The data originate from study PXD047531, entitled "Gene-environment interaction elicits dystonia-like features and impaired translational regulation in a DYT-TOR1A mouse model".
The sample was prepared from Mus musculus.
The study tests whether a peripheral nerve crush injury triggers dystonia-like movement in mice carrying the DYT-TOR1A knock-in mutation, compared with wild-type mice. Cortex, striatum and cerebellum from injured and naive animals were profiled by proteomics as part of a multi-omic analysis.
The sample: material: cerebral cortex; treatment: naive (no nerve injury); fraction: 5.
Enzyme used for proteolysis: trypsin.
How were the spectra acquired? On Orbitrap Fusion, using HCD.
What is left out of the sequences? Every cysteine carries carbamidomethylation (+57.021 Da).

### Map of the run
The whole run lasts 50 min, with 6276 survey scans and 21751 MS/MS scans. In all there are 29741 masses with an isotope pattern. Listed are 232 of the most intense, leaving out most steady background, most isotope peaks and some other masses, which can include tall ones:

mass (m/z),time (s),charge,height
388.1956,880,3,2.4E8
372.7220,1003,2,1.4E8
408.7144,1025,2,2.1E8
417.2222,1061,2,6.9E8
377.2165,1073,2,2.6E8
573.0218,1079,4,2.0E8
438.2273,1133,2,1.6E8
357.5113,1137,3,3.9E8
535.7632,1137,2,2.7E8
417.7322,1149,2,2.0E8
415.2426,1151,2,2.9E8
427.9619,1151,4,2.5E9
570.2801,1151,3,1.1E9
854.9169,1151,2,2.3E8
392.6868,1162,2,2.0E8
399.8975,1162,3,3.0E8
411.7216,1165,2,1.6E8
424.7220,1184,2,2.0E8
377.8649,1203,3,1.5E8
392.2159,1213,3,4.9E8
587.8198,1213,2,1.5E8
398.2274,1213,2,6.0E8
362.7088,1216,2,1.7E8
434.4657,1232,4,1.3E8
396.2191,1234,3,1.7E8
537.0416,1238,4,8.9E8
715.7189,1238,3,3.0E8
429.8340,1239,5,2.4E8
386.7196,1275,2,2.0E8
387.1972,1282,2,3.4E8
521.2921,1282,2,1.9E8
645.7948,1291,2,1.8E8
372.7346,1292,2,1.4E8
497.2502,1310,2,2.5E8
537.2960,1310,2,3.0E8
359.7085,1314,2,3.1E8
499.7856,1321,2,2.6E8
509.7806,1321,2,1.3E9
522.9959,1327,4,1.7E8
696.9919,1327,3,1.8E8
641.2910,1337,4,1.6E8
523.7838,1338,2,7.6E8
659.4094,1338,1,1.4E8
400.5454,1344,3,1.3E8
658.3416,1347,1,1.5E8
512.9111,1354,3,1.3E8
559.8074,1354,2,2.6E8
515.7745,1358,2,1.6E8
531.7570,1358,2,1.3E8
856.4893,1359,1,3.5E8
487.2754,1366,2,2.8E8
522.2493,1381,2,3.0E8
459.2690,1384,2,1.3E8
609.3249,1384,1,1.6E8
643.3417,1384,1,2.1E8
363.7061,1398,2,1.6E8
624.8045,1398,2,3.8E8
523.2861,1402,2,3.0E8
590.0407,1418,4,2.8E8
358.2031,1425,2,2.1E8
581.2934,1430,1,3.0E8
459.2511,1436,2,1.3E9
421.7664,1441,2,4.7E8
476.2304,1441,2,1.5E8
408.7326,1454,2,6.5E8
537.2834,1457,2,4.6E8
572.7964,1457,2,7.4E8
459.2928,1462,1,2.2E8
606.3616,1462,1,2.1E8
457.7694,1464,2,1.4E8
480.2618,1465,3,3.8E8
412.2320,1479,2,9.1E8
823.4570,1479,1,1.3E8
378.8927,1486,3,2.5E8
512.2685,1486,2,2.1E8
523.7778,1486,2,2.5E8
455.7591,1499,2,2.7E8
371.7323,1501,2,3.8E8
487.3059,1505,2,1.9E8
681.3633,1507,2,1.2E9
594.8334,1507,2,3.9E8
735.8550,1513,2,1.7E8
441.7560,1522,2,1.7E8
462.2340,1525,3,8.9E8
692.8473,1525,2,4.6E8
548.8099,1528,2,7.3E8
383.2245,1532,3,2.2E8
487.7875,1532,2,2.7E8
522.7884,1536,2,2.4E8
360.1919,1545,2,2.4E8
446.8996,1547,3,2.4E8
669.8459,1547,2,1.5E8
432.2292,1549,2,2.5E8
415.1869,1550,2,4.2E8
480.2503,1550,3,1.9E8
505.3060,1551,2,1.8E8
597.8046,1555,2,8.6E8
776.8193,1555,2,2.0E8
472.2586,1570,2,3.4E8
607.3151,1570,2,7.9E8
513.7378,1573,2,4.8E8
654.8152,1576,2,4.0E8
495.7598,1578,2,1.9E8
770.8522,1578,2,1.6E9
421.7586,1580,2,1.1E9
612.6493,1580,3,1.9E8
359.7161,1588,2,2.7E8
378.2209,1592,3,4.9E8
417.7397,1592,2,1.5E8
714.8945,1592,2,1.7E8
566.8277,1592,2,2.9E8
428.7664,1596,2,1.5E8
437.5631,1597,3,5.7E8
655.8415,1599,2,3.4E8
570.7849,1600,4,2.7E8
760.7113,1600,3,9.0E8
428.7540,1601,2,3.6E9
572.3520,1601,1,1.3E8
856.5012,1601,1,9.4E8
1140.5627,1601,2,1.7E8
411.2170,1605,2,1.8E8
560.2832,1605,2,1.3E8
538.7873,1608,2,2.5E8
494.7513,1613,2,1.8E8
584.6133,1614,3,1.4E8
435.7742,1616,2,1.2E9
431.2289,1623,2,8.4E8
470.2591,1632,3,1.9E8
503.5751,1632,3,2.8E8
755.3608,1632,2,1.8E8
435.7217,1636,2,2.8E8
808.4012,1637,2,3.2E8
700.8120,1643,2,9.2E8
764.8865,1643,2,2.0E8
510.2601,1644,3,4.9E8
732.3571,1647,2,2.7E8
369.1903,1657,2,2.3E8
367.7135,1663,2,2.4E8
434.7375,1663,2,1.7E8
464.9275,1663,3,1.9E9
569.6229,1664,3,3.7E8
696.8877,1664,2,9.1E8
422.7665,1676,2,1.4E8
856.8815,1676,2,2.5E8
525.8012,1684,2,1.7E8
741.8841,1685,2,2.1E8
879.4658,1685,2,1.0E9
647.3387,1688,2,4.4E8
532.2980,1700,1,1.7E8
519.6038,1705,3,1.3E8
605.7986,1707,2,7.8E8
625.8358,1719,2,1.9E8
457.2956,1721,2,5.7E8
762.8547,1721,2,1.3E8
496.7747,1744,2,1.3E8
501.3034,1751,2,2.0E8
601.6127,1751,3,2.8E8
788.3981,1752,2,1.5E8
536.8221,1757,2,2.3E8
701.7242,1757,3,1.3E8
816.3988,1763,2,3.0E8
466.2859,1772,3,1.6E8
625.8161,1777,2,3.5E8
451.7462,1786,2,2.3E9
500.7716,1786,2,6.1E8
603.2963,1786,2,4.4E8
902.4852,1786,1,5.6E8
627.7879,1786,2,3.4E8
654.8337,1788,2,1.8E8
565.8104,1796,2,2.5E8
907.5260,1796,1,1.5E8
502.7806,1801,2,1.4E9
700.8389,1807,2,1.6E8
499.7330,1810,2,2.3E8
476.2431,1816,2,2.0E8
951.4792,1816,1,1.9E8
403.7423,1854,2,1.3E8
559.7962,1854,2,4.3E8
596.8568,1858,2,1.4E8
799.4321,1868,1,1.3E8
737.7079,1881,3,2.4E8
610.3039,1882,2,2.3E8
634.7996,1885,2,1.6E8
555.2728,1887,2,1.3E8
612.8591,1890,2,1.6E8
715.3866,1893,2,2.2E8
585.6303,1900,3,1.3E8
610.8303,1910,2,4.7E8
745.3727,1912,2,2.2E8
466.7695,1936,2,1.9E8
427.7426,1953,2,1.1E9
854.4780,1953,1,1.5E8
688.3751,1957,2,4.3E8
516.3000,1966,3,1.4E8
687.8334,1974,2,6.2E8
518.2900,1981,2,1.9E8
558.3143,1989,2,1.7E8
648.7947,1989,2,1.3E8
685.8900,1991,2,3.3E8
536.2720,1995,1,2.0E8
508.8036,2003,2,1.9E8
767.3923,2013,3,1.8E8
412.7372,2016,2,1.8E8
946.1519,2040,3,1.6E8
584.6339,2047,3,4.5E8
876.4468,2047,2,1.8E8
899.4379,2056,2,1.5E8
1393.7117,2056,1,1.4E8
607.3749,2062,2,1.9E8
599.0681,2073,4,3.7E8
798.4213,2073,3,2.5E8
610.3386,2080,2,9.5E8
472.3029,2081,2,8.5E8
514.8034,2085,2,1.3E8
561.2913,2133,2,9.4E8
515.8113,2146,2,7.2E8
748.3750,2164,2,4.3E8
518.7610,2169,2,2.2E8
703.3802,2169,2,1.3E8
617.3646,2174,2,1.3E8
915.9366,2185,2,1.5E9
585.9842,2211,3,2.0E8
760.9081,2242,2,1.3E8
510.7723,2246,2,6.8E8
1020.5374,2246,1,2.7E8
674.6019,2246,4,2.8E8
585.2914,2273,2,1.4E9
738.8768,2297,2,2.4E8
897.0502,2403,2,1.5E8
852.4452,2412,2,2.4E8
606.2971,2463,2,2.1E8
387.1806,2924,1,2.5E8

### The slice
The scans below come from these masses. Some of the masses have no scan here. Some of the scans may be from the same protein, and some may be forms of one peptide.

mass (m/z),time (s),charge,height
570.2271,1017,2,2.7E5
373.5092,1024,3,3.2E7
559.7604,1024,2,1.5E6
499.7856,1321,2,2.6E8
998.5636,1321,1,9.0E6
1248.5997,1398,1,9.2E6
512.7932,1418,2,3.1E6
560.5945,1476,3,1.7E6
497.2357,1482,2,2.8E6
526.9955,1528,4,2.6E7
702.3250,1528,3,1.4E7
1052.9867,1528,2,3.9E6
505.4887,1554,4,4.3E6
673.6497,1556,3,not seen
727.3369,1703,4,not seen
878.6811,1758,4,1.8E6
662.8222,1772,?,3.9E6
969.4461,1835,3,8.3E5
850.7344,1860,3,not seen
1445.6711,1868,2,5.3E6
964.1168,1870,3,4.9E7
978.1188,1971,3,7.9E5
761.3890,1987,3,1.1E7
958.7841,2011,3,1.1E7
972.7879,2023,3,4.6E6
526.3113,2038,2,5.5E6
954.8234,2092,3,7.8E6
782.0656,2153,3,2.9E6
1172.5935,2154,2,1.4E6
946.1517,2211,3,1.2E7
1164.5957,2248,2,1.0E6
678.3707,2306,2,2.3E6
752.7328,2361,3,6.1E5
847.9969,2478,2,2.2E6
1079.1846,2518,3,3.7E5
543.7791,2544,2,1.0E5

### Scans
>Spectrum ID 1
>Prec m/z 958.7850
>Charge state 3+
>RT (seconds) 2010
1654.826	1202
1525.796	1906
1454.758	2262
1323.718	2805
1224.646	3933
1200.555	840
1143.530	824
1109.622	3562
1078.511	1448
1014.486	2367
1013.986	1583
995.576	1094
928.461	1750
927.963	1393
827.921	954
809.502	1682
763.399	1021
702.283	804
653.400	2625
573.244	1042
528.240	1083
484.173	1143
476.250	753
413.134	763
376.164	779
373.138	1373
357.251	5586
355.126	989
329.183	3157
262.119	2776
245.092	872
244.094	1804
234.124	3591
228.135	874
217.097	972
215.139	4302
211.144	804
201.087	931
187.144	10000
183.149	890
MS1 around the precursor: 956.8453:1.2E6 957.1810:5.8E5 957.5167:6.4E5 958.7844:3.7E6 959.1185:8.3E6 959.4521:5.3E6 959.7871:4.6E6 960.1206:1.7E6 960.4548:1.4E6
Putative peptide: TLNFNEEGDAEEAMVDNWRPAQPLK (firm, 99%)
Marked peaks:
183.149  int PL-CO
187.144  a2
201.087  int AE
211.144  int PL
215.139  b2
228.135  int LN
234.124  int NF-CO
244.094  int NE
262.119  int NF
329.183  b3
355.126  int NEE-H2O
357.251  y3
373.138  int NEE
376.164  int NFN
476.250  b4
653.400  y6
763.399  y13^2+
809.502  y7
827.921  y14^2+
927.963  y16^2+
928.461  y16^2+ iso1
995.576  y8
1013.986  y18^2+
1014.486  y18^2+ iso1
1078.511  y19^2+
1109.622  y9
1224.646  y10
1323.718  y11
1454.758  y12
1525.796  y13
1654.826  y14

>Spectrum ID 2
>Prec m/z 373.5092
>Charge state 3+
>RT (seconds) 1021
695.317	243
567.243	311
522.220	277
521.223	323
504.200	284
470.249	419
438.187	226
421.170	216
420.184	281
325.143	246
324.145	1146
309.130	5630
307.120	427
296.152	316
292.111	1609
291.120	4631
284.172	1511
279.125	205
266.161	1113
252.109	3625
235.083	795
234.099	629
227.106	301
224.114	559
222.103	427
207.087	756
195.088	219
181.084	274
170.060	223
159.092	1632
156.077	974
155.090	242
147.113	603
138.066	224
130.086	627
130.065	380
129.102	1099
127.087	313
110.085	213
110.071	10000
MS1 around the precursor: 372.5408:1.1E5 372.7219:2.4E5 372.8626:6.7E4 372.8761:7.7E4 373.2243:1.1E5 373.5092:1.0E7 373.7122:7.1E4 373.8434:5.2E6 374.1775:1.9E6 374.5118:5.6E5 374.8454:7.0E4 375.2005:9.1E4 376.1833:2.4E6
Putative peptide: HNGPENWHK (firm, 99%)
Marked peaks:
110.071  imm(H)
129.102  y1-H2O
130.086  y1-NH3
147.113  y1
159.092  imm(W)
224.114  a2
234.099  b2-H2O
235.083  b2-NH3
252.109  b2
266.161  y2-H2O
284.172  y2
291.120  b3-H2O
296.152  int WH-CO
309.130  b3
324.145  int WH
438.187  int NWH
470.249  y3

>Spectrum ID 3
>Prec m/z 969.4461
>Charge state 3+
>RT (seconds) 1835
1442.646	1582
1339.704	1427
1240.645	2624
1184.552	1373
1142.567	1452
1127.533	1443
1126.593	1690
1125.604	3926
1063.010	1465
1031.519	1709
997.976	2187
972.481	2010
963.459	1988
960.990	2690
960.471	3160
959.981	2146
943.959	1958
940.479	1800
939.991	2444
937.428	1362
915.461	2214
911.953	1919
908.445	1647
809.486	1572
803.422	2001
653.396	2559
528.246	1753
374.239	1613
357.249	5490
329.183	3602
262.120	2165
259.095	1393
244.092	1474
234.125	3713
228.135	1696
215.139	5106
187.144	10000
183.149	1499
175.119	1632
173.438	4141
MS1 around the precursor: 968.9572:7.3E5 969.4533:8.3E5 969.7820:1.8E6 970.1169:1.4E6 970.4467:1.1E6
Putative peptide: TLNFNEEGDAEEAM[+15.9949]VDNW[+15.9949]RPAQPLK (tentative, 40%)
Marked peaks:
187.144  a2
215.139  b2
228.135  int LN
234.125  int NF-CO
244.092  int NE
262.120  int NF
329.183  b3
357.249  y3
653.396  y6
809.486  y7
908.445  y15^2+
911.953  y16-CH4SO^2+
943.959  y16^2+
963.459  p-H2O^3+
1125.604  y9
1240.645  y10
1339.704  y11

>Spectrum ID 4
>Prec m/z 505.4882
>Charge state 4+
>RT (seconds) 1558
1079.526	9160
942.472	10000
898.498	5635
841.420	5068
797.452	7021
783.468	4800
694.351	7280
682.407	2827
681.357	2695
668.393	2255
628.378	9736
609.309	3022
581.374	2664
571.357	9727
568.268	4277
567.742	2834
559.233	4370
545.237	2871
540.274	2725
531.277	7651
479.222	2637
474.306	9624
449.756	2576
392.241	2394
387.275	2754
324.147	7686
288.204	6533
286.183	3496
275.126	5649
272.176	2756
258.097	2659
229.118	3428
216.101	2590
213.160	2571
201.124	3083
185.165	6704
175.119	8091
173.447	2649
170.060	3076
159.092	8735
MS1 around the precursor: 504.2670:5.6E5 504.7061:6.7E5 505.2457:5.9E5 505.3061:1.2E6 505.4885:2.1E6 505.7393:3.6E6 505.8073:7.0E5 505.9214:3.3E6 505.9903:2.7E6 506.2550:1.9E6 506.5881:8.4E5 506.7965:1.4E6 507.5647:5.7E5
Putative peptide: WEALHAHECPCGPSLVR (good, 90%)
Marked peaks:
159.092  imm(W)
175.119  y1
286.183  y5^2+
387.275  y3
474.306  y4
567.742  b9^2+
571.357  y5
628.378  y6

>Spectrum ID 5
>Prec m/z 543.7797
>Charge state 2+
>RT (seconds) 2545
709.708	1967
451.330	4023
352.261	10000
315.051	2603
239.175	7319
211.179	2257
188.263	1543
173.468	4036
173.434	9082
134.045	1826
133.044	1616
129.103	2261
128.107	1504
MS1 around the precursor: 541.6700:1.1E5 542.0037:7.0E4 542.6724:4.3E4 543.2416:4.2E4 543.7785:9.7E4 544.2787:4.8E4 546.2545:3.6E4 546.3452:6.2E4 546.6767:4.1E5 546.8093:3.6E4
Putative peptide: [+26.0157]-VLLVLCGGDD (tentative, 40%)
Marked peaks:
133.044  imm(C(cam))
134.045  y1
211.179  a2
239.175  b2
352.261  b3
451.330  b4

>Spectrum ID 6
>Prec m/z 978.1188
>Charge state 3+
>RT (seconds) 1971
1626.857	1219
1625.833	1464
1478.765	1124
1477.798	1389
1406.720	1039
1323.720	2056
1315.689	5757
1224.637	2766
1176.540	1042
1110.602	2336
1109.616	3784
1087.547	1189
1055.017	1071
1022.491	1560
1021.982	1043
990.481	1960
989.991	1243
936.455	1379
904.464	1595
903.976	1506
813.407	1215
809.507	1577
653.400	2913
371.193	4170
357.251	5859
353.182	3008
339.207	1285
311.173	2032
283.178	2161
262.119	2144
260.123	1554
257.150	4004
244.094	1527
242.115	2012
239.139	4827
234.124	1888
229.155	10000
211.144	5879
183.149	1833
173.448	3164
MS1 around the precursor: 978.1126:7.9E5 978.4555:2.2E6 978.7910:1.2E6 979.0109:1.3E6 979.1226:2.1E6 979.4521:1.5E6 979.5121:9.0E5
Putative peptide: [+42.0106]-TLNFNEEGDAEEAM[+15.9949]VDNWRPAQPLK (tentative, 40%)
Marked peaks:
183.149  int PL-CO
211.144  int PL
229.155  a2
234.124  int NF-CO
239.139  b2-H2O
244.094  int NE
257.150  b2
262.119  int NF
353.182  b3-H2O
357.251  y3
371.193  b3
653.400  y6
809.507  y7
989.991  y18-CH4SO^2+
1021.982  y18^2+
1022.491  y18^2+ iso1
1109.616  y9
1224.637  y10
1323.720  y11
1477.798  y13-CH4SO

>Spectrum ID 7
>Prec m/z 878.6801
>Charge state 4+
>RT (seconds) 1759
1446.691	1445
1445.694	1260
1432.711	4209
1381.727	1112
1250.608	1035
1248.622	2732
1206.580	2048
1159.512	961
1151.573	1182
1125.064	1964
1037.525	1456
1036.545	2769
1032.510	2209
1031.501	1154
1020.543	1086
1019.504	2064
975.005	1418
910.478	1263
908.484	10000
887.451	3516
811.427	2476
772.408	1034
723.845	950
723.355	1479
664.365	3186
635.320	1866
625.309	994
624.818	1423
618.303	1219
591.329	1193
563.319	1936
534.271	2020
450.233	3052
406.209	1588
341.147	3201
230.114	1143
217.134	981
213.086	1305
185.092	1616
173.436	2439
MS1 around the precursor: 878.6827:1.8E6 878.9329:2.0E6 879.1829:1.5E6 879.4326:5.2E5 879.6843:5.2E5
Putative peptide: AKDKESLDPSNLM[+15.9949]PPPNQTPSPDQPFTLSTSR (good, 90%)
Marked peaks:
185.092  int PS
213.086  int DP
230.114  int QT
341.147  int PDQ
406.209  int PPPN
450.233  y4
534.271  int PPPNQ
563.319  y5
624.818  y11^2+
635.320  int PPPNQT
664.365  y6
723.355  b13^2+
772.408  b7
811.427  y7
887.451  b8
908.484  y8
1019.504  y9-NH3
1031.501  b19-H2O^2+
1036.545  y9
1151.573  y10
1248.622  y11
1432.711  y13
1445.694  b13
1446.691  b13 iso1

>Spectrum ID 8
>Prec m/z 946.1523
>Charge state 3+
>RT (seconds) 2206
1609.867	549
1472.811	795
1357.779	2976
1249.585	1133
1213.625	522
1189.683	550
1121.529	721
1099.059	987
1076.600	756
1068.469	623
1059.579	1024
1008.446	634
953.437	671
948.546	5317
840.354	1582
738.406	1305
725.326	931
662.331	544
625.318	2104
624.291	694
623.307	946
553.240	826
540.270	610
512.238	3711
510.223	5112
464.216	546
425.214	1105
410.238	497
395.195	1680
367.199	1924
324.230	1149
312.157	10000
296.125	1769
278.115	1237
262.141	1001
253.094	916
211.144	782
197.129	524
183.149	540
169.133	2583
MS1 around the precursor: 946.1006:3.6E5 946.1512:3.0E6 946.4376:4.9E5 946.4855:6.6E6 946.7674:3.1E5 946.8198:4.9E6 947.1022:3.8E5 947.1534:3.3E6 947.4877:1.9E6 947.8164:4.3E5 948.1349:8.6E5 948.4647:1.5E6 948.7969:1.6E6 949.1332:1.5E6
Putative peptide: QSPVDIDTATAQHDPALQPLLISYDK (good, 90%)
Marked peaks:
169.133  int PV-CO
183.149  int PL-CO
197.129  int PV
211.144  int PL
253.094  int HD
262.141  y2
296.125  b3-NH3
312.157  int PVD
324.230  int PLL
395.195  b4-NH3
410.238  int PALQ
510.223  b5-NH3
512.238  y4
540.270  int PVDID
623.307  b6-NH3
625.318  y5
738.406  y6
948.546  y8
1059.579  y9-NH3
1076.600  y9
1099.059  y20^2+
1189.683  y10
1357.779  y12
1472.811  y13
1609.867  y14

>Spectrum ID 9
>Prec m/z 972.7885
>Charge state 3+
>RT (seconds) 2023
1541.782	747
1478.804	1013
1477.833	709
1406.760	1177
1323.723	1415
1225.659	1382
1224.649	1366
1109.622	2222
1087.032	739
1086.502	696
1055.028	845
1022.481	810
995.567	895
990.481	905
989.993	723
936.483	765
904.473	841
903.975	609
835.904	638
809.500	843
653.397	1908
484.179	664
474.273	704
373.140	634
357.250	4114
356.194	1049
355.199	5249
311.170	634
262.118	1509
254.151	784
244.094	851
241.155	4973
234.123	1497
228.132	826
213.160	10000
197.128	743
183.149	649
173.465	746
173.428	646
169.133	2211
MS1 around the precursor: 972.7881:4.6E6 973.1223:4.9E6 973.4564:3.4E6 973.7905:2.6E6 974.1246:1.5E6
Against scan 1, the neutral mass is about 42.01 Da heavier. The peaks in common include scan 1's y3, y6, y7, y8, y9, y10 and y11.
Putative peptide: [+26.0157]-TLNFNEEGDAEEAM[+15.9949]VDNWRPAQPLK (good, 85%)
Marked peaks:
213.160  a2
228.132  int LN
234.123  int NF-CO
241.155  b2
244.094  int NE
262.118  int NF
355.199  b3
357.250  y3
653.397  y6
809.500  y7
995.567  y8
1086.502  y19^2+
1109.622  y9
1224.649  y10
1225.659  y10 iso1
1323.723  y11
1406.760  y12-CH4SO
1541.782  y13

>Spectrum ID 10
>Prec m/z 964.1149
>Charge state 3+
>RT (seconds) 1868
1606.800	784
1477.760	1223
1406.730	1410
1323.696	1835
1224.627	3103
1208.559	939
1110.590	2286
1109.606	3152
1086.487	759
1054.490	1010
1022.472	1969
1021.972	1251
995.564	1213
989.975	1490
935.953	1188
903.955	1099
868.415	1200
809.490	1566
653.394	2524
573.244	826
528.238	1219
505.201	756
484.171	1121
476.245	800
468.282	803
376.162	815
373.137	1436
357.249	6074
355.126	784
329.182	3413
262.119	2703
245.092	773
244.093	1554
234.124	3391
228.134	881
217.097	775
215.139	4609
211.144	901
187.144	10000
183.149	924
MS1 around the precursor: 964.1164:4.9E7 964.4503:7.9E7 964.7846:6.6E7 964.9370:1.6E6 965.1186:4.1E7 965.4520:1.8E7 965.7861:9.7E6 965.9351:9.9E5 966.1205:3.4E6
Against scan 1, this peptide measures about 15.99 Da heavier. Recurring here: scan 1's b4, y3, y6, y7, y8, y9, y10 and y11. Moved by the same mass, divided by the ion's charge: that scan's y16^2+ to 935.953, y18^2+ to 1021.972, y19^2+ to 1086.487.
Putative peptide: TLNFNEEGDAEEAM[+15.9949]VDNWRPAQPLK (firm, 99%)
Marked peaks:
187.144  a2
215.139  b2
228.134  int LN
329.182  b3
357.249  y3
468.282  y4-NH3
476.245  b4
505.201  int NFNE
653.394  y6
809.490  y7
903.955  y16-CH4SO^2+
935.953  y16^2+
989.975  y18-CH4SO^2+
995.564  y8
1021.972  y18^2+
1022.472  y18^2+ iso1
1054.490  y19-CH4SO^2+
1086.487  y19^2+
1109.606  y9
1224.627  y10
1323.696  y11
1406.730  y12-CH4SO

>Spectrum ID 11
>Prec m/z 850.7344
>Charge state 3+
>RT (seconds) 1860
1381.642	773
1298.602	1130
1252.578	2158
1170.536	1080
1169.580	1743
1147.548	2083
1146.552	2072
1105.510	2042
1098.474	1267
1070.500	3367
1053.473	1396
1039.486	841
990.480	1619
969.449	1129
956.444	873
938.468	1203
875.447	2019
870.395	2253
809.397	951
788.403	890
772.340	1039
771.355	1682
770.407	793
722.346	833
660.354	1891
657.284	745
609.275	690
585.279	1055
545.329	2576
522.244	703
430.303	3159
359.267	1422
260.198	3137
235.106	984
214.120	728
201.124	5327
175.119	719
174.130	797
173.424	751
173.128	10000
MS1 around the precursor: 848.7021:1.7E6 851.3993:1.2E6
Putative peptide: SIVNNGHSFNVEFDDSQDN[+0.9840]AVLK (firm, 99%)
Marked peaks:
173.128  a2
174.130  a2 iso1
201.124  b2
214.120  int VN
235.106  int SF
260.198  y2
359.267  y3
430.303  y4
545.329  y5
585.279  b11^2+
660.354  y6
722.346  b7
770.407  y7-H2O
772.340  b14-NH3^2+
788.403  y7
809.397  b8
875.447  y8
956.444  b9
990.480  y9
1053.473  b10-NH3
1070.500  b10
1105.510  y10
1169.580  b11
1252.578  y11
1298.602  b12

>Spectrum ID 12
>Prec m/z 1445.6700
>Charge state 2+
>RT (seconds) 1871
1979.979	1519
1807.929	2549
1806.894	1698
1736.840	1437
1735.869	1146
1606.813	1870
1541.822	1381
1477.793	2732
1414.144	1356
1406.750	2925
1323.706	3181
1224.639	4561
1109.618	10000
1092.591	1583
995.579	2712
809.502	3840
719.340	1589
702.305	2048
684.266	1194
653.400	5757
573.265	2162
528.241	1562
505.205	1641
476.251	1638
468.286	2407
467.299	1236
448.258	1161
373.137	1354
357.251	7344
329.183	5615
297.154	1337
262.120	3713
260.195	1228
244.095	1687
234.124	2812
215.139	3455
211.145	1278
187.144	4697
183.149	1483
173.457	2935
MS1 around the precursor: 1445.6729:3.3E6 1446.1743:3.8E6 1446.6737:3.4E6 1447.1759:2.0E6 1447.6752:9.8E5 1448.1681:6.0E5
The same neutral mass as scan 10, in a different charge state and at about the same time. The peaks in common include that scan's b4, y3, y6, y7, y8, y9, y10 and y11.
Putative peptide: TLNFNEEGDAEEAM[+15.9949]VDNWRPAQPLK (firm, 99%)
Marked peaks:
183.149  int PL-CO
187.144  a2
211.145  int PL
215.139  b2
234.124  int NF-CO
244.095  int NE
260.195  y2
262.120  int NF
297.154  int PAQ
329.183  b3
357.251  y3
373.137  int NEE
448.258  a4
467.299  y4-H2O
468.286  y4-NH3
476.251  b4
505.205  int NFNE
573.265  b5-NH3
653.400  y6
702.305  b6-NH3
719.340  b6
809.502  y7
995.579  y8
1092.591  y9-NH3
1109.618  y9
1224.639  y10
1323.706  y11
1406.750  y12-CH4SO
1477.793  y13-CH4SO
1735.869  y15-CH4SO

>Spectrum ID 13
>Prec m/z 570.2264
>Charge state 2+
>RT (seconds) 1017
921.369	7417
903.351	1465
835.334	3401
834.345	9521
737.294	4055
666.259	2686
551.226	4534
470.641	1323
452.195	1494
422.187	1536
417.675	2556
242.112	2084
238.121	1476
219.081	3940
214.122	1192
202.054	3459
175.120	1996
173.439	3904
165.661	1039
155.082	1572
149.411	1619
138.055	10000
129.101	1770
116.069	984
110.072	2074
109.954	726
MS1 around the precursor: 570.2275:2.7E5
Putative peptide: AM[+15.9949]SPADECSR (firm, 99%)
Marked peaks:
155.082  b2-CH4SO
175.120  y1
219.081  b2
417.675  y7^2+
422.187  y3
551.226  y4
666.259  y5
737.294  y6
834.345  y7
921.369  y8

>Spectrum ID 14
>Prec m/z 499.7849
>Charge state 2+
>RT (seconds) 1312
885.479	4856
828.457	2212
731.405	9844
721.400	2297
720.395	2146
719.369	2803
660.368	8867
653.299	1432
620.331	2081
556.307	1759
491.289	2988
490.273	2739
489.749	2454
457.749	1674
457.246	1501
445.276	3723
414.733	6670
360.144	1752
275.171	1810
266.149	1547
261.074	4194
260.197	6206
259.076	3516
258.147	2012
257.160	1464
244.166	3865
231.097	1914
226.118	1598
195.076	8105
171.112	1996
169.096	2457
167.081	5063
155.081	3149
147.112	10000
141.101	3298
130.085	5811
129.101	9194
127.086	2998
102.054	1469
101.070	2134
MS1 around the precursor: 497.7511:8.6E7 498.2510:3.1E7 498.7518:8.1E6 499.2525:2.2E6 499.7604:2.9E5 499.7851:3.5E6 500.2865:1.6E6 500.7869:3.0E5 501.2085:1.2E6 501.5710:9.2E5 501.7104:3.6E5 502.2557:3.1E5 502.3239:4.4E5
Putative peptide: IGPASQGLQK (firm, 99%)
Marked peaks:
101.070  imm(Q)
127.086  int GP-CO
129.101  y1-H2O
130.085  y1-NH3
141.101  int PA-CO
147.112  y1
155.081  int GP
169.096  int PA
171.112  b2
226.118  int GPA
257.160  y2-H2O
258.147  y2-NH3
275.171  y2
414.733  y8^2+
445.276  y4
556.307  y5-NH3
660.368  y6
731.405  y7
828.457  y8
885.479  y9

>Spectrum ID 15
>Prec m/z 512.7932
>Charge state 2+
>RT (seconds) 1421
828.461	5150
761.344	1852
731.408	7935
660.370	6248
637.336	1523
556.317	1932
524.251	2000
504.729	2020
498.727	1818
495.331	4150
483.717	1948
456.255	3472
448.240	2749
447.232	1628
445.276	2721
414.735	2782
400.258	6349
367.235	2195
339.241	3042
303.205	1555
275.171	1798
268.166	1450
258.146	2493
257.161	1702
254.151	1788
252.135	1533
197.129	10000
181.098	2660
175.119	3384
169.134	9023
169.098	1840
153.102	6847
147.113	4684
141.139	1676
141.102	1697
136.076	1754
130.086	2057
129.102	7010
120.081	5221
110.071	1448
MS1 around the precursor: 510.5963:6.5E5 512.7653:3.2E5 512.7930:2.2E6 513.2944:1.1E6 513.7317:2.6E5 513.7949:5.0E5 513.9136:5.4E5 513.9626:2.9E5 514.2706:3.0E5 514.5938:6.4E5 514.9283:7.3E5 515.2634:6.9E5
Compared with scan 14, this peptide measures about 26.02 Da heavier. Recurring here: that scan's y1, y2, y4, y6, y7, y8 and y8^2+. Shifted by that mass: that scan's b2 to 197.129.
Putative peptide: [+26.0157]-IGPASQGLQK (good, 85%)
Marked peaks:
129.102  y1-H2O
130.086  y1-NH3
141.102  int PA-CO
147.113  y1
169.098  int PA
169.134  a2
197.129  b2
257.161  y2-H2O
258.146  y2-NH3
275.171  y2
414.735  y8^2+
445.276  y4
556.317  y5-NH3
637.336  b7
660.370  y6
731.408  y7
828.461  y8

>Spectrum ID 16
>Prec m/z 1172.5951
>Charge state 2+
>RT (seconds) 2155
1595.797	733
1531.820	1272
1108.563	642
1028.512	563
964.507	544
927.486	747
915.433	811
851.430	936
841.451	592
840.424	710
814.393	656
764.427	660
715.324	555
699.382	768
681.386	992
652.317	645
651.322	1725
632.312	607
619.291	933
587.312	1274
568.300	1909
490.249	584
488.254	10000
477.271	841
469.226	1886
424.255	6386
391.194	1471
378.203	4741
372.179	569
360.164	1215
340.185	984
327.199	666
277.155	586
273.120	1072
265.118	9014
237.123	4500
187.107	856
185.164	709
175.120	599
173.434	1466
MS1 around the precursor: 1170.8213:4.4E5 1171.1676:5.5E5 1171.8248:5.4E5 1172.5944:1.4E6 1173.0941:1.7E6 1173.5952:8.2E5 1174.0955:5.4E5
Putative peptide: TYLVSGQPLEEVITYYPPM[+15.9949]K (firm, 99%)
Marked peaks:
187.107  int VS
237.123  a2
265.118  b2
273.120  int SGQ
277.155  int YL
340.185  int PLE
372.179  int LEE
378.203  b3
391.194  y3
424.255  y4-CH4SO
469.226  int PLEE
477.271  b4
488.254  y4
568.300  int PLEEV
651.322  y5
681.386  int PLEEVI
814.393  y6
851.430  y7-CH4SO
915.433  y7
964.507  y8-CH4SO
1028.512  y8
1595.797  y13

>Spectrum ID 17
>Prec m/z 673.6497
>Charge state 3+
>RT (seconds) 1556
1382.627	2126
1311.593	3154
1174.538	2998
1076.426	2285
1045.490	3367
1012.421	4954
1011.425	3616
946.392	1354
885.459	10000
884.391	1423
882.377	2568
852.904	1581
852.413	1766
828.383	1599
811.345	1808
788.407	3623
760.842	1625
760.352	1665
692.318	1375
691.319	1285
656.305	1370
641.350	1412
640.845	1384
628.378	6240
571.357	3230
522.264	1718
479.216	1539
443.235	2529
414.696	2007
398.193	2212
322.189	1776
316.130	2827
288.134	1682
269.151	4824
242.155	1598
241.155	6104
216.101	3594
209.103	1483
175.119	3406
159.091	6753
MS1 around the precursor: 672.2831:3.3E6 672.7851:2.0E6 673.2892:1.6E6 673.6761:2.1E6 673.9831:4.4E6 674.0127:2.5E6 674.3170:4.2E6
The same neutral mass as scan 4, at another charge and at about the same time. Shared peaks include that scan's y1, y5 and y6.
Putative peptide: WEALHAHECPCGPSLVR (firm, 99%)
Marked peaks:
159.091  imm(W)
175.119  y1
209.103  int HA
288.134  a2
316.130  b2
322.189  int ALH
443.235  y8^2+
571.357  y5
628.378  y6
656.305  y11^2+
760.352  y13^2+
788.407  y7
852.413  y15^2+
885.459  y8
1045.490  y9
1174.538  y10
1311.593  y11
1382.627  y12

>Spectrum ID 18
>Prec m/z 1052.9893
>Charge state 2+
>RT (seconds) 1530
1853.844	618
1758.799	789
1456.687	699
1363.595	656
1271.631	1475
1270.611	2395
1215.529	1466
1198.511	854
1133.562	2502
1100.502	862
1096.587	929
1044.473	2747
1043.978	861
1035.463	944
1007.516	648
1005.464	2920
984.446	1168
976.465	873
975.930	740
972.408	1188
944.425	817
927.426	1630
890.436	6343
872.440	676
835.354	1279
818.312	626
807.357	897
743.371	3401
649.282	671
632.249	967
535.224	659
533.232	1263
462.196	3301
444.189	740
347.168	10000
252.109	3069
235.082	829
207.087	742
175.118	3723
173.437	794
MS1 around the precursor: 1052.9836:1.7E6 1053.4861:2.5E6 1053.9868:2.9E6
Relative to scan 2, this peptide measures about 986.46 Da heavier. Recurring here: scan 2's b2. Shifted by that mass: scan 2's y1 to 1133.562 (y10 here), y2 to 1270.611 (y11 here), y3 to 1456.687 (y12 here).
Putative peptide: HNGPENWHKDFPIAN[+0.9840]GDR (good, 90%)
Marked peaks:
175.118  y1
235.082  b2-NH3
252.109  b2
347.168  y3
444.189  y4-H2O
462.196  y4
533.232  y5
535.224  b5
632.249  b6-NH3
743.371  y7
807.357  a7
818.312  b7-NH3
835.354  b7
872.440  y8-H2O
890.436  y8
927.426  y16^2+
972.408  b8
975.930  y17-NH3^2+
984.446  y17^2+
1005.464  y9
1043.978  p-H2O^2+
1044.473  p-NH3^2+
1100.502  b9
1133.562  y10
1198.511  b10-NH3
1215.529  b10
1270.611  y11
1456.687  y12
1758.799  b15
1853.844  y16

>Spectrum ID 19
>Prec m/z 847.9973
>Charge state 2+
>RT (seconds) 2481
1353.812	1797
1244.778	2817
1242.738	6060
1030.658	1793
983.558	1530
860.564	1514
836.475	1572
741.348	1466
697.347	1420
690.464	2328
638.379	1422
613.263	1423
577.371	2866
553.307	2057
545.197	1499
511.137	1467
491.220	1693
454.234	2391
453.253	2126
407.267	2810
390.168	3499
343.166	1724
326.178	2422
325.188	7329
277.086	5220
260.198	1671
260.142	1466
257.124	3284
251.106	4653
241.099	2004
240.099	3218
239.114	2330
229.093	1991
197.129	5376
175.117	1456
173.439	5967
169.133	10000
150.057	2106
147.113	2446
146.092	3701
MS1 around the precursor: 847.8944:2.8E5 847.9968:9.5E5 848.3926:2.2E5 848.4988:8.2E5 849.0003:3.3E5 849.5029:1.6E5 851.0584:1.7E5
Putative peptide: [+26.0157]-AVQQPDGLAVLGIFLK (good, 90%)
Marked peaks:
147.113  y1
169.133  a2
197.129  b2
257.124  int QQ
260.198  y2
325.188  b3
407.267  y3
453.253  b4
454.234  int PDGLA
577.371  y5
690.464  y6
860.564  y8
1030.658  y10
1242.738  y12

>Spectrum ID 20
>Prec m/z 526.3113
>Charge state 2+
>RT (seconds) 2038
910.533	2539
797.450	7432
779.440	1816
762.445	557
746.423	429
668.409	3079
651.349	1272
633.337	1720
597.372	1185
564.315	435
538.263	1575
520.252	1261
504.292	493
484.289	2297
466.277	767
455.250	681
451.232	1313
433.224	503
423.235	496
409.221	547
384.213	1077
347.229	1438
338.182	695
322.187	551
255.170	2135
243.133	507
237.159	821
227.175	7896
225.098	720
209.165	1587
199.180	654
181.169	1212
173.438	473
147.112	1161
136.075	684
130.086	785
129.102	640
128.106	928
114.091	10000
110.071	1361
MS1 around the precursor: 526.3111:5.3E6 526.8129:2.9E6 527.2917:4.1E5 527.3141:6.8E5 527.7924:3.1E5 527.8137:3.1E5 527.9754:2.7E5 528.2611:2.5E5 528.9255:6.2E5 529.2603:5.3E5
Putative peptide: [+42.0106]-VLEALHSIK (fair, 80%)
Marked peaks:
110.071  imm(H)
114.091  a1
129.102  y1-H2O
130.086  y1-NH3
147.112  y1
225.098  int HS
227.175  a2
237.159  b2-H2O
243.133  int LE
255.170  b2
322.187  int ALH
338.182  int LHS
347.229  y3
384.213  b3
409.221  int ALHS
451.232  int EALH
455.250  b4
466.277  y4-H2O
484.289  y4
597.372  y5
668.409  y6
779.440  y7-H2O
797.450  y7
910.533  y8

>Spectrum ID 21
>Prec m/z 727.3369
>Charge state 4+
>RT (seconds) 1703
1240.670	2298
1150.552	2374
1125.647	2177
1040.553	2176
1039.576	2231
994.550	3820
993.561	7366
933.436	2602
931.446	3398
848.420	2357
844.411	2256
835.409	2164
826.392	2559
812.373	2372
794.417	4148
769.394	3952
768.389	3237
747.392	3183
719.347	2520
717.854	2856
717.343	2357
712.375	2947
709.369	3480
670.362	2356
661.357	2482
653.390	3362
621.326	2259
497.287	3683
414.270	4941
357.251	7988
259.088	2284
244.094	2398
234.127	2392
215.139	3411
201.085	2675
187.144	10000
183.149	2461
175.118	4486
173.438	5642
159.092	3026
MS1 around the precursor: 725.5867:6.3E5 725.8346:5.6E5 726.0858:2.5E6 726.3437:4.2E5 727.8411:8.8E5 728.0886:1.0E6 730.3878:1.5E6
Putative peptide: TLNFNEEGDAEEAM[+15.9949]VDNW[+15.9949]RPAQPLK (speculative, 35%)
Marked peaks:
159.092  imm(W)
187.144  a2
215.139  b2
244.094  int GDA
357.251  y3
653.390  y6
661.357  y11-H2O^2+
670.362  y11^2+
719.347  b6
835.409  y14-NH3^2+
994.550  y8-NH3

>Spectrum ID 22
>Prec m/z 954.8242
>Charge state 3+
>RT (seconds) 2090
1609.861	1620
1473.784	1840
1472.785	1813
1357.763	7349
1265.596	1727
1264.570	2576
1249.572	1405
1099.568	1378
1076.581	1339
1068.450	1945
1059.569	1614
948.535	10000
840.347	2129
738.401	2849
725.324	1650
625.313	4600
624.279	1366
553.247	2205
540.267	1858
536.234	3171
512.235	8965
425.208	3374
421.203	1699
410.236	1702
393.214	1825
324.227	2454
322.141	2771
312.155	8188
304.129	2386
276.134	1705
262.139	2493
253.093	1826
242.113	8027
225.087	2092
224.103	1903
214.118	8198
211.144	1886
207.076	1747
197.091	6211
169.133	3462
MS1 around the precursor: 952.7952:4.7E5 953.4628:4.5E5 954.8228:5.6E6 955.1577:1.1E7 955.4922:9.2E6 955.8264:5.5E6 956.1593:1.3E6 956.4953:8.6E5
Putative peptide: [+26.0157]-QSPVDIDTATAQHDPALQPLLISYDK (speculative, 30%)
Marked peaks:
211.144  int PL
214.118  a2
224.103  b2-H2O
225.087  b2-NH3
242.113  b2
253.093  int HD
262.139  y2
312.155  int PVD
322.141  b3-NH3
324.227  int PLL
410.236  int PALQ
421.203  b4-NH3
425.208  y3
512.235  y4
536.234  b5-NH3
540.267  int PVDID
625.313  y5
738.401  y6
948.535  y8
1059.569  y9-NH3
1076.581  y9
1357.763  y12
1472.785  y13
1473.784  y13 iso1
1609.861  y14

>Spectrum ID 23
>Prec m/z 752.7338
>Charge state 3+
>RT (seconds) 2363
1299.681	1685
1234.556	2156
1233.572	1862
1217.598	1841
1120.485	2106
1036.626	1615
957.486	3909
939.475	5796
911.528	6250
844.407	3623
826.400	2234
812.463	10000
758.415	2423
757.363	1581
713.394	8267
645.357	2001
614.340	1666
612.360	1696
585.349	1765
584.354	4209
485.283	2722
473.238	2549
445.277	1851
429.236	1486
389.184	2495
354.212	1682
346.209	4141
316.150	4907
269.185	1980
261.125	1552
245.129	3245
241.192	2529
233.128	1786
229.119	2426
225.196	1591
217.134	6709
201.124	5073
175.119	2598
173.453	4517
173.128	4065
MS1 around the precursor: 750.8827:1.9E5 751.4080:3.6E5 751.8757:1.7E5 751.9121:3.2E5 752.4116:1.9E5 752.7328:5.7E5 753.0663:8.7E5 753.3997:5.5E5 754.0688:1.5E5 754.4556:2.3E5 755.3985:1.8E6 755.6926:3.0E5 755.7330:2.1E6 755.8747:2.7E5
Putative peptide: [+26.0157]-AFLDFHSLPYQVVEVNPVR (good, 85%)
Marked peaks:
173.128  int SL-CO
175.119  y1
201.124  int SL
217.134  a2
229.119  int LD
233.128  int PY-CO
245.129  b2
261.125  int PY
354.212  y3-NH3
389.184  int PYQ
473.238  b4
485.283  y4
584.354  y5
713.394  y6
757.363  b6
812.463  y7
826.400  b7-H2O
844.407  b7
911.528  y8
939.475  b8-H2O
957.486  b8
1217.598  b10

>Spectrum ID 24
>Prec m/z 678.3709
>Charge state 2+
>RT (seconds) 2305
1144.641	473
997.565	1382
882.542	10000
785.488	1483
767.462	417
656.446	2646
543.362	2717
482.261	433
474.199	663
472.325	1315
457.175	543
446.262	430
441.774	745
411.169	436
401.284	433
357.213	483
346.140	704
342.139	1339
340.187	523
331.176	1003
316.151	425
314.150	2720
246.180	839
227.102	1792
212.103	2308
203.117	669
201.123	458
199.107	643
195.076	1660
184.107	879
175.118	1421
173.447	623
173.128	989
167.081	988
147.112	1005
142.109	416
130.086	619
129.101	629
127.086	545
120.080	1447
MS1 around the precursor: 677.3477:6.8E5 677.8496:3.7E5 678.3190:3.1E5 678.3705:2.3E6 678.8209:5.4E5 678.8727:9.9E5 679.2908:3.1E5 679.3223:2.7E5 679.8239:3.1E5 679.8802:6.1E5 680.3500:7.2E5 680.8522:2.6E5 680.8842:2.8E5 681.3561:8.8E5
Putative peptide: [+26.0157]-QGFDPEIAALIR (fair, 70%)
Marked peaks:
120.080  imm(F)
127.086  a1
175.118  y1
184.107  a2
195.076  b2-NH3
199.107  int PE-CO
212.103  b2
227.102  int PE
331.176  a3
340.187  int PEI
401.284  y3
441.774  y8^2+
457.175  b4-NH3
472.325  y4
474.199  b4
482.261  int PEIAA
543.362  y5
656.446  y6
785.488  y7
882.542  y8
997.565  y9
1144.641  y10

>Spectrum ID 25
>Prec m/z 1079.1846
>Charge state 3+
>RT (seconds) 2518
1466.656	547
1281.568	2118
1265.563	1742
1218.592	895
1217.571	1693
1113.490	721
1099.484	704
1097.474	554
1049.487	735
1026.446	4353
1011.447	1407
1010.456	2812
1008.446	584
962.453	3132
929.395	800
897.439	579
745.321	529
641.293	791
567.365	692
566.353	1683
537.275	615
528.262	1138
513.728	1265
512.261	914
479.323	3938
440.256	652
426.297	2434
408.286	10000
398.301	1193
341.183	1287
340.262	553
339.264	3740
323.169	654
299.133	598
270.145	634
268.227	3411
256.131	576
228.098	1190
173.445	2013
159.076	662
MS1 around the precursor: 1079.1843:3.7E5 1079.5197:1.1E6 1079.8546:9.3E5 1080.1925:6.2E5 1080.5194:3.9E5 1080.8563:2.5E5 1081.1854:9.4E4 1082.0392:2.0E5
Putative peptide: [+210.1984]-GASASSPATAVNASNASDGQPASPPSGCPM[+15.9949]HK (speculative, 35%)
Marked peaks:
159.076  int AS
256.131  int SPA
268.227  b1
270.145  int PAT
339.264  b2
341.183  int PATA
398.301  a3
408.286  b3-H2O
426.297  b3
479.323  b4-H2O
513.728  y9^2+
528.262  y4
566.353  b5-H2O
641.293  y12^2+
745.321  y6
929.395  y8
962.453  y9-CH4SO
1008.446  y9-H2O
1026.446  y9
1049.487  y10-CH4SO
1113.490  y10
1217.571  y12-CH4SO
1281.568  y12
1466.656  y14

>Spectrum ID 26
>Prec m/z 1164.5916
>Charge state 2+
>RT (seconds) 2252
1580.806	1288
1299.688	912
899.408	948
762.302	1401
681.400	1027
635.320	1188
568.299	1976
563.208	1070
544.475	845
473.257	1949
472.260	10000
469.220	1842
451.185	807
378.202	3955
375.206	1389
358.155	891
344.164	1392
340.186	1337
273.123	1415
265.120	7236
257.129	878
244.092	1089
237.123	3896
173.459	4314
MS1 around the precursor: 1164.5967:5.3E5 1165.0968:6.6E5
Against scan 16, the neutral mass is about 16.01 Da lighter. The peaks in common include scan 16's b2 and b3. Moved by the same mass: that scan's y5 to 635.320.
Putative peptide: TYLVSGQPLEEVITYYPPMK (good, 90%)
Marked peaks:
237.123  a2
265.120  b2
340.186  int PLE
375.206  y3
378.202  b3
472.260  y4
568.299  int PLEEV
635.320  y5

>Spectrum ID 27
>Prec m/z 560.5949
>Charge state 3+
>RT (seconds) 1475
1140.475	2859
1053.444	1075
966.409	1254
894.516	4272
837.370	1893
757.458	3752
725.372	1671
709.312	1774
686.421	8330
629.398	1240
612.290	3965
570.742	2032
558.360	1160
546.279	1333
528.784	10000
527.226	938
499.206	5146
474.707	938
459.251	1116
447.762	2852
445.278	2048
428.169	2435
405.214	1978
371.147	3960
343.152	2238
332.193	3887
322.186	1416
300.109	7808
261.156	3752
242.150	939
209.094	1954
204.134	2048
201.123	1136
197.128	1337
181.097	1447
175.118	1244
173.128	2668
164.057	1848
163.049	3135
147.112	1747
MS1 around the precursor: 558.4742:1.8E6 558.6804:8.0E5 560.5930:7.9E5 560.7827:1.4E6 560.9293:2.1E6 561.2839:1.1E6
Putative peptide: EPITVSSEQM[+31.9898]SHFR (good, 90%)
Marked peaks:
175.118  y1
209.094  b2-H2O
322.186  y2
459.251  y3
474.707  y7-H2O^2+
527.226  y8^2+
546.279  y4
570.742  y9^2+
709.312  y5
837.370  y6
966.409  y7
1053.444  y8
1140.475  y9

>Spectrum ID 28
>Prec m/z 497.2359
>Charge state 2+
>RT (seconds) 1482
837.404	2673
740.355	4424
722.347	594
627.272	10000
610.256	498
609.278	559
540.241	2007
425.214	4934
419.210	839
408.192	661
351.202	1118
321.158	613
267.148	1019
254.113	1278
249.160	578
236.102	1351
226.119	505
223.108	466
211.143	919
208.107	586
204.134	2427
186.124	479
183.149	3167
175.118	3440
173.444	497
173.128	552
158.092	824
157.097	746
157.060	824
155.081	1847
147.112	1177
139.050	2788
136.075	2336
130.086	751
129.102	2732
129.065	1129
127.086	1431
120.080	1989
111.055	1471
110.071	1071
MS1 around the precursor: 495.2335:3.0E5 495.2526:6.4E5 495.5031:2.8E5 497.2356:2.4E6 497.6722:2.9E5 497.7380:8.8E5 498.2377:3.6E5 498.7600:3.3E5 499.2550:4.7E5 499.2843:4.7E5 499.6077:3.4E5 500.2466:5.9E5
Putative peptide: [+42.0106]-GGPLSDSYR (good, 90%)
Marked peaks:
127.086  int GP-CO
129.065  a2
136.075  imm(Y)
139.050  b2-H2O
155.081  int GP
157.060  b2
158.092  y1-NH3
175.118  y1
183.149  int PL-CO
211.143  int PL
226.119  a3
236.102  b3-H2O
254.113  b3
321.158  y2-NH3
408.192  y3-NH3
419.210  y7^2+
425.214  y3
540.241  y4
627.272  y5
722.347  y6-H2O
740.355  y6
837.404  y7

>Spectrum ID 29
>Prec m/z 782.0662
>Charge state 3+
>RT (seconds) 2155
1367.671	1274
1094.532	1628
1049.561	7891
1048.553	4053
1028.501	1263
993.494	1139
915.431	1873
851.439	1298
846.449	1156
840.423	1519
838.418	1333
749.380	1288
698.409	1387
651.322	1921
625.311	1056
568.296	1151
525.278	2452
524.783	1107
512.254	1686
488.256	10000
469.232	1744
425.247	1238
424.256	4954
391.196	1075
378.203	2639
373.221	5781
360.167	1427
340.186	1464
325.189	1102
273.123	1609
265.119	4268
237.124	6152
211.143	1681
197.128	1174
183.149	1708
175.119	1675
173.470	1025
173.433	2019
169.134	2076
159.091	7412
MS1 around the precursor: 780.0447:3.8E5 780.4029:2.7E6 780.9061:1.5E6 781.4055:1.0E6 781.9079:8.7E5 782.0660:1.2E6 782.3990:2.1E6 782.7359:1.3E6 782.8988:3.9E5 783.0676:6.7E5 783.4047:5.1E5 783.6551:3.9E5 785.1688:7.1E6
The same neutral mass as scan 16, in a different charge state and at about the same time. Shared peaks include that scan's b2, b3, y3, y4, y5, y7 and y8.
Putative peptide: TYLVSGQPLEEVITYYPPM[+15.9949]K (good, 90%)
Marked peaks:
237.124  a2
265.119  b2
273.123  int SGQ
340.186  int PLE
378.203  b3
391.196  y3
424.256  y4-CH4SO
469.232  int PLEE
488.256  y4
568.296  int PLEEV
651.322  y5
749.380  b7
846.449  b8
915.431  y7
1028.501  y8
1367.671  y11-H2O

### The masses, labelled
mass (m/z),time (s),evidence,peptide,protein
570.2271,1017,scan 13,AM[+15.9949]SPADECSR,Tmem178b
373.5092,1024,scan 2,HNGPENWHK,Ca2
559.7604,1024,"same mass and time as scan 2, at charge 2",HNGPENWHK,Ca2
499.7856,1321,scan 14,IGPASQGLQK,Ca2
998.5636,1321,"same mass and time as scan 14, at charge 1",IGPASQGLQK,Ca2
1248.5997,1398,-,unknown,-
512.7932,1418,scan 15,[+26.0157]-IGPASQGLQK,Ca2
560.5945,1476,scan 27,EPITVSSEQM[+31.9898]SHFR,Ca2
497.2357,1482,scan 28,[+42.0106]-GGPLSDSYR,Ca2
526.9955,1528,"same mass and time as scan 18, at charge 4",HNGPENWHKDFPIAN[+0.9840]GDR,Ca2
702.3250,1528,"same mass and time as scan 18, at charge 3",HNGPENWHKDFPIAN[+0.9840]GDR,Ca2
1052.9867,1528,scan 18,HNGPENWHKDFPIAN[+0.9840]GDR,Ca2
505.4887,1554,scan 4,WEALHAHECPCGPSLVR,Hccs
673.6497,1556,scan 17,WEALHAHECPCGPSLVR,Hccs
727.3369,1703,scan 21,TLNFNEEGDAEEAM[+15.9949]VDNW[+15.9949]RPAQPLK (only a guess),"Ca2, if the peptide is right"
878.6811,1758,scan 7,AKDKESLDPSNLM[+15.9949]PPPNQTPSPDQPFTLSTSR,Hccs
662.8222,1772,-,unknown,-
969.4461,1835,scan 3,TLNFNEEGDAEEAM[+15.9949]VDNW[+15.9949]RPAQPLK (only a guess),"Ca2, if the peptide is right"
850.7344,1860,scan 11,SIVNNGHSFNVEFDDSQDN[+0.9840]AVLK,Ca2
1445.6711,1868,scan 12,TLNFNEEGDAEEAM[+15.9949]VDNWRPAQPLK,Ca2
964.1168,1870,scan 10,TLNFNEEGDAEEAM[+15.9949]VDNWRPAQPLK,Ca2
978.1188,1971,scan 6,[+42.0106]-TLNFNEEGDAEEAM[+15.9949]VDNWRPAQPLK (only a guess),"Ca2, if the peptide is right"
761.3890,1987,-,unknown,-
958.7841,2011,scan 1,TLNFNEEGDAEEAMVDNWRPAQPLK,Ca2
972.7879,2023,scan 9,[+26.0157]-TLNFNEEGDAEEAM[+15.9949]VDNWRPAQPLK,Ca2
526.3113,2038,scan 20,[+42.0106]-VLEALHSIK (uncertain),"Ca2, if the peptide is right"
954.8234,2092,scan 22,[+26.0157]-QSPVDIDTATAQHDPALQPLLISYDK (only a guess),"Ca2, if the peptide is right"
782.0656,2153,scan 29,TYLVSGQPLEEVITYYPPM[+15.9949]K,Ptges2
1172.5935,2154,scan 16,TYLVSGQPLEEVITYYPPM[+15.9949]K,Ptges2
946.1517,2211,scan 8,QSPVDIDTATAQHDPALQPLLISYDK,Ca2
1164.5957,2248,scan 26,TYLVSGQPLEEVITYYPPMK,Ptges2
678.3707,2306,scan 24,[+26.0157]-QGFDPEIAALIR (uncertain),"Tmem178b, if the peptide is right"
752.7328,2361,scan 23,[+26.0157]-AFLDFHSLPYQVVEVNPVR,Ptges2
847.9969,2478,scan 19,[+26.0157]-AVQQPDGLAVLGIFLK,Ca2
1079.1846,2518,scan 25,[+210.1984]-GASASSPATAVNASNASDGQPASPPSGCPM[+15.9949]HK (only a guess),"Hccs, if the peptide is right"
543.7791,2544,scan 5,[+26.0157]-VLLVLCGGDD (only a guess),"Anxa4, if the peptide is right"

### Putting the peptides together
- Scans 1, 2, 8, 9, 10, 11, 12, 14, 15, 18, 19, 27 and 28: 9 peptides of Carbonic anhydrase 2 (Ca2, P00920). These scans cover residues 10-53, 58-89, 133-158 and 213-251 of its 260 residues. Scans 3, 6, 20, 21 and 22 may belong here too.
- Scans 4, 7 and 17: 2 peptides of Holocytochrome c-type synthase (Hccs, P53702). These scans cover residues 77-108 and 172-188 of its 272 residues. Scan 25 may belong here too.
- Scans 16, 23, 26 and 29: 2 peptides of Prostaglandin E synthase 2 (Ptges2, Q8BWM0). These scans cover residues 117-135 and 173-192 of its 384 residues.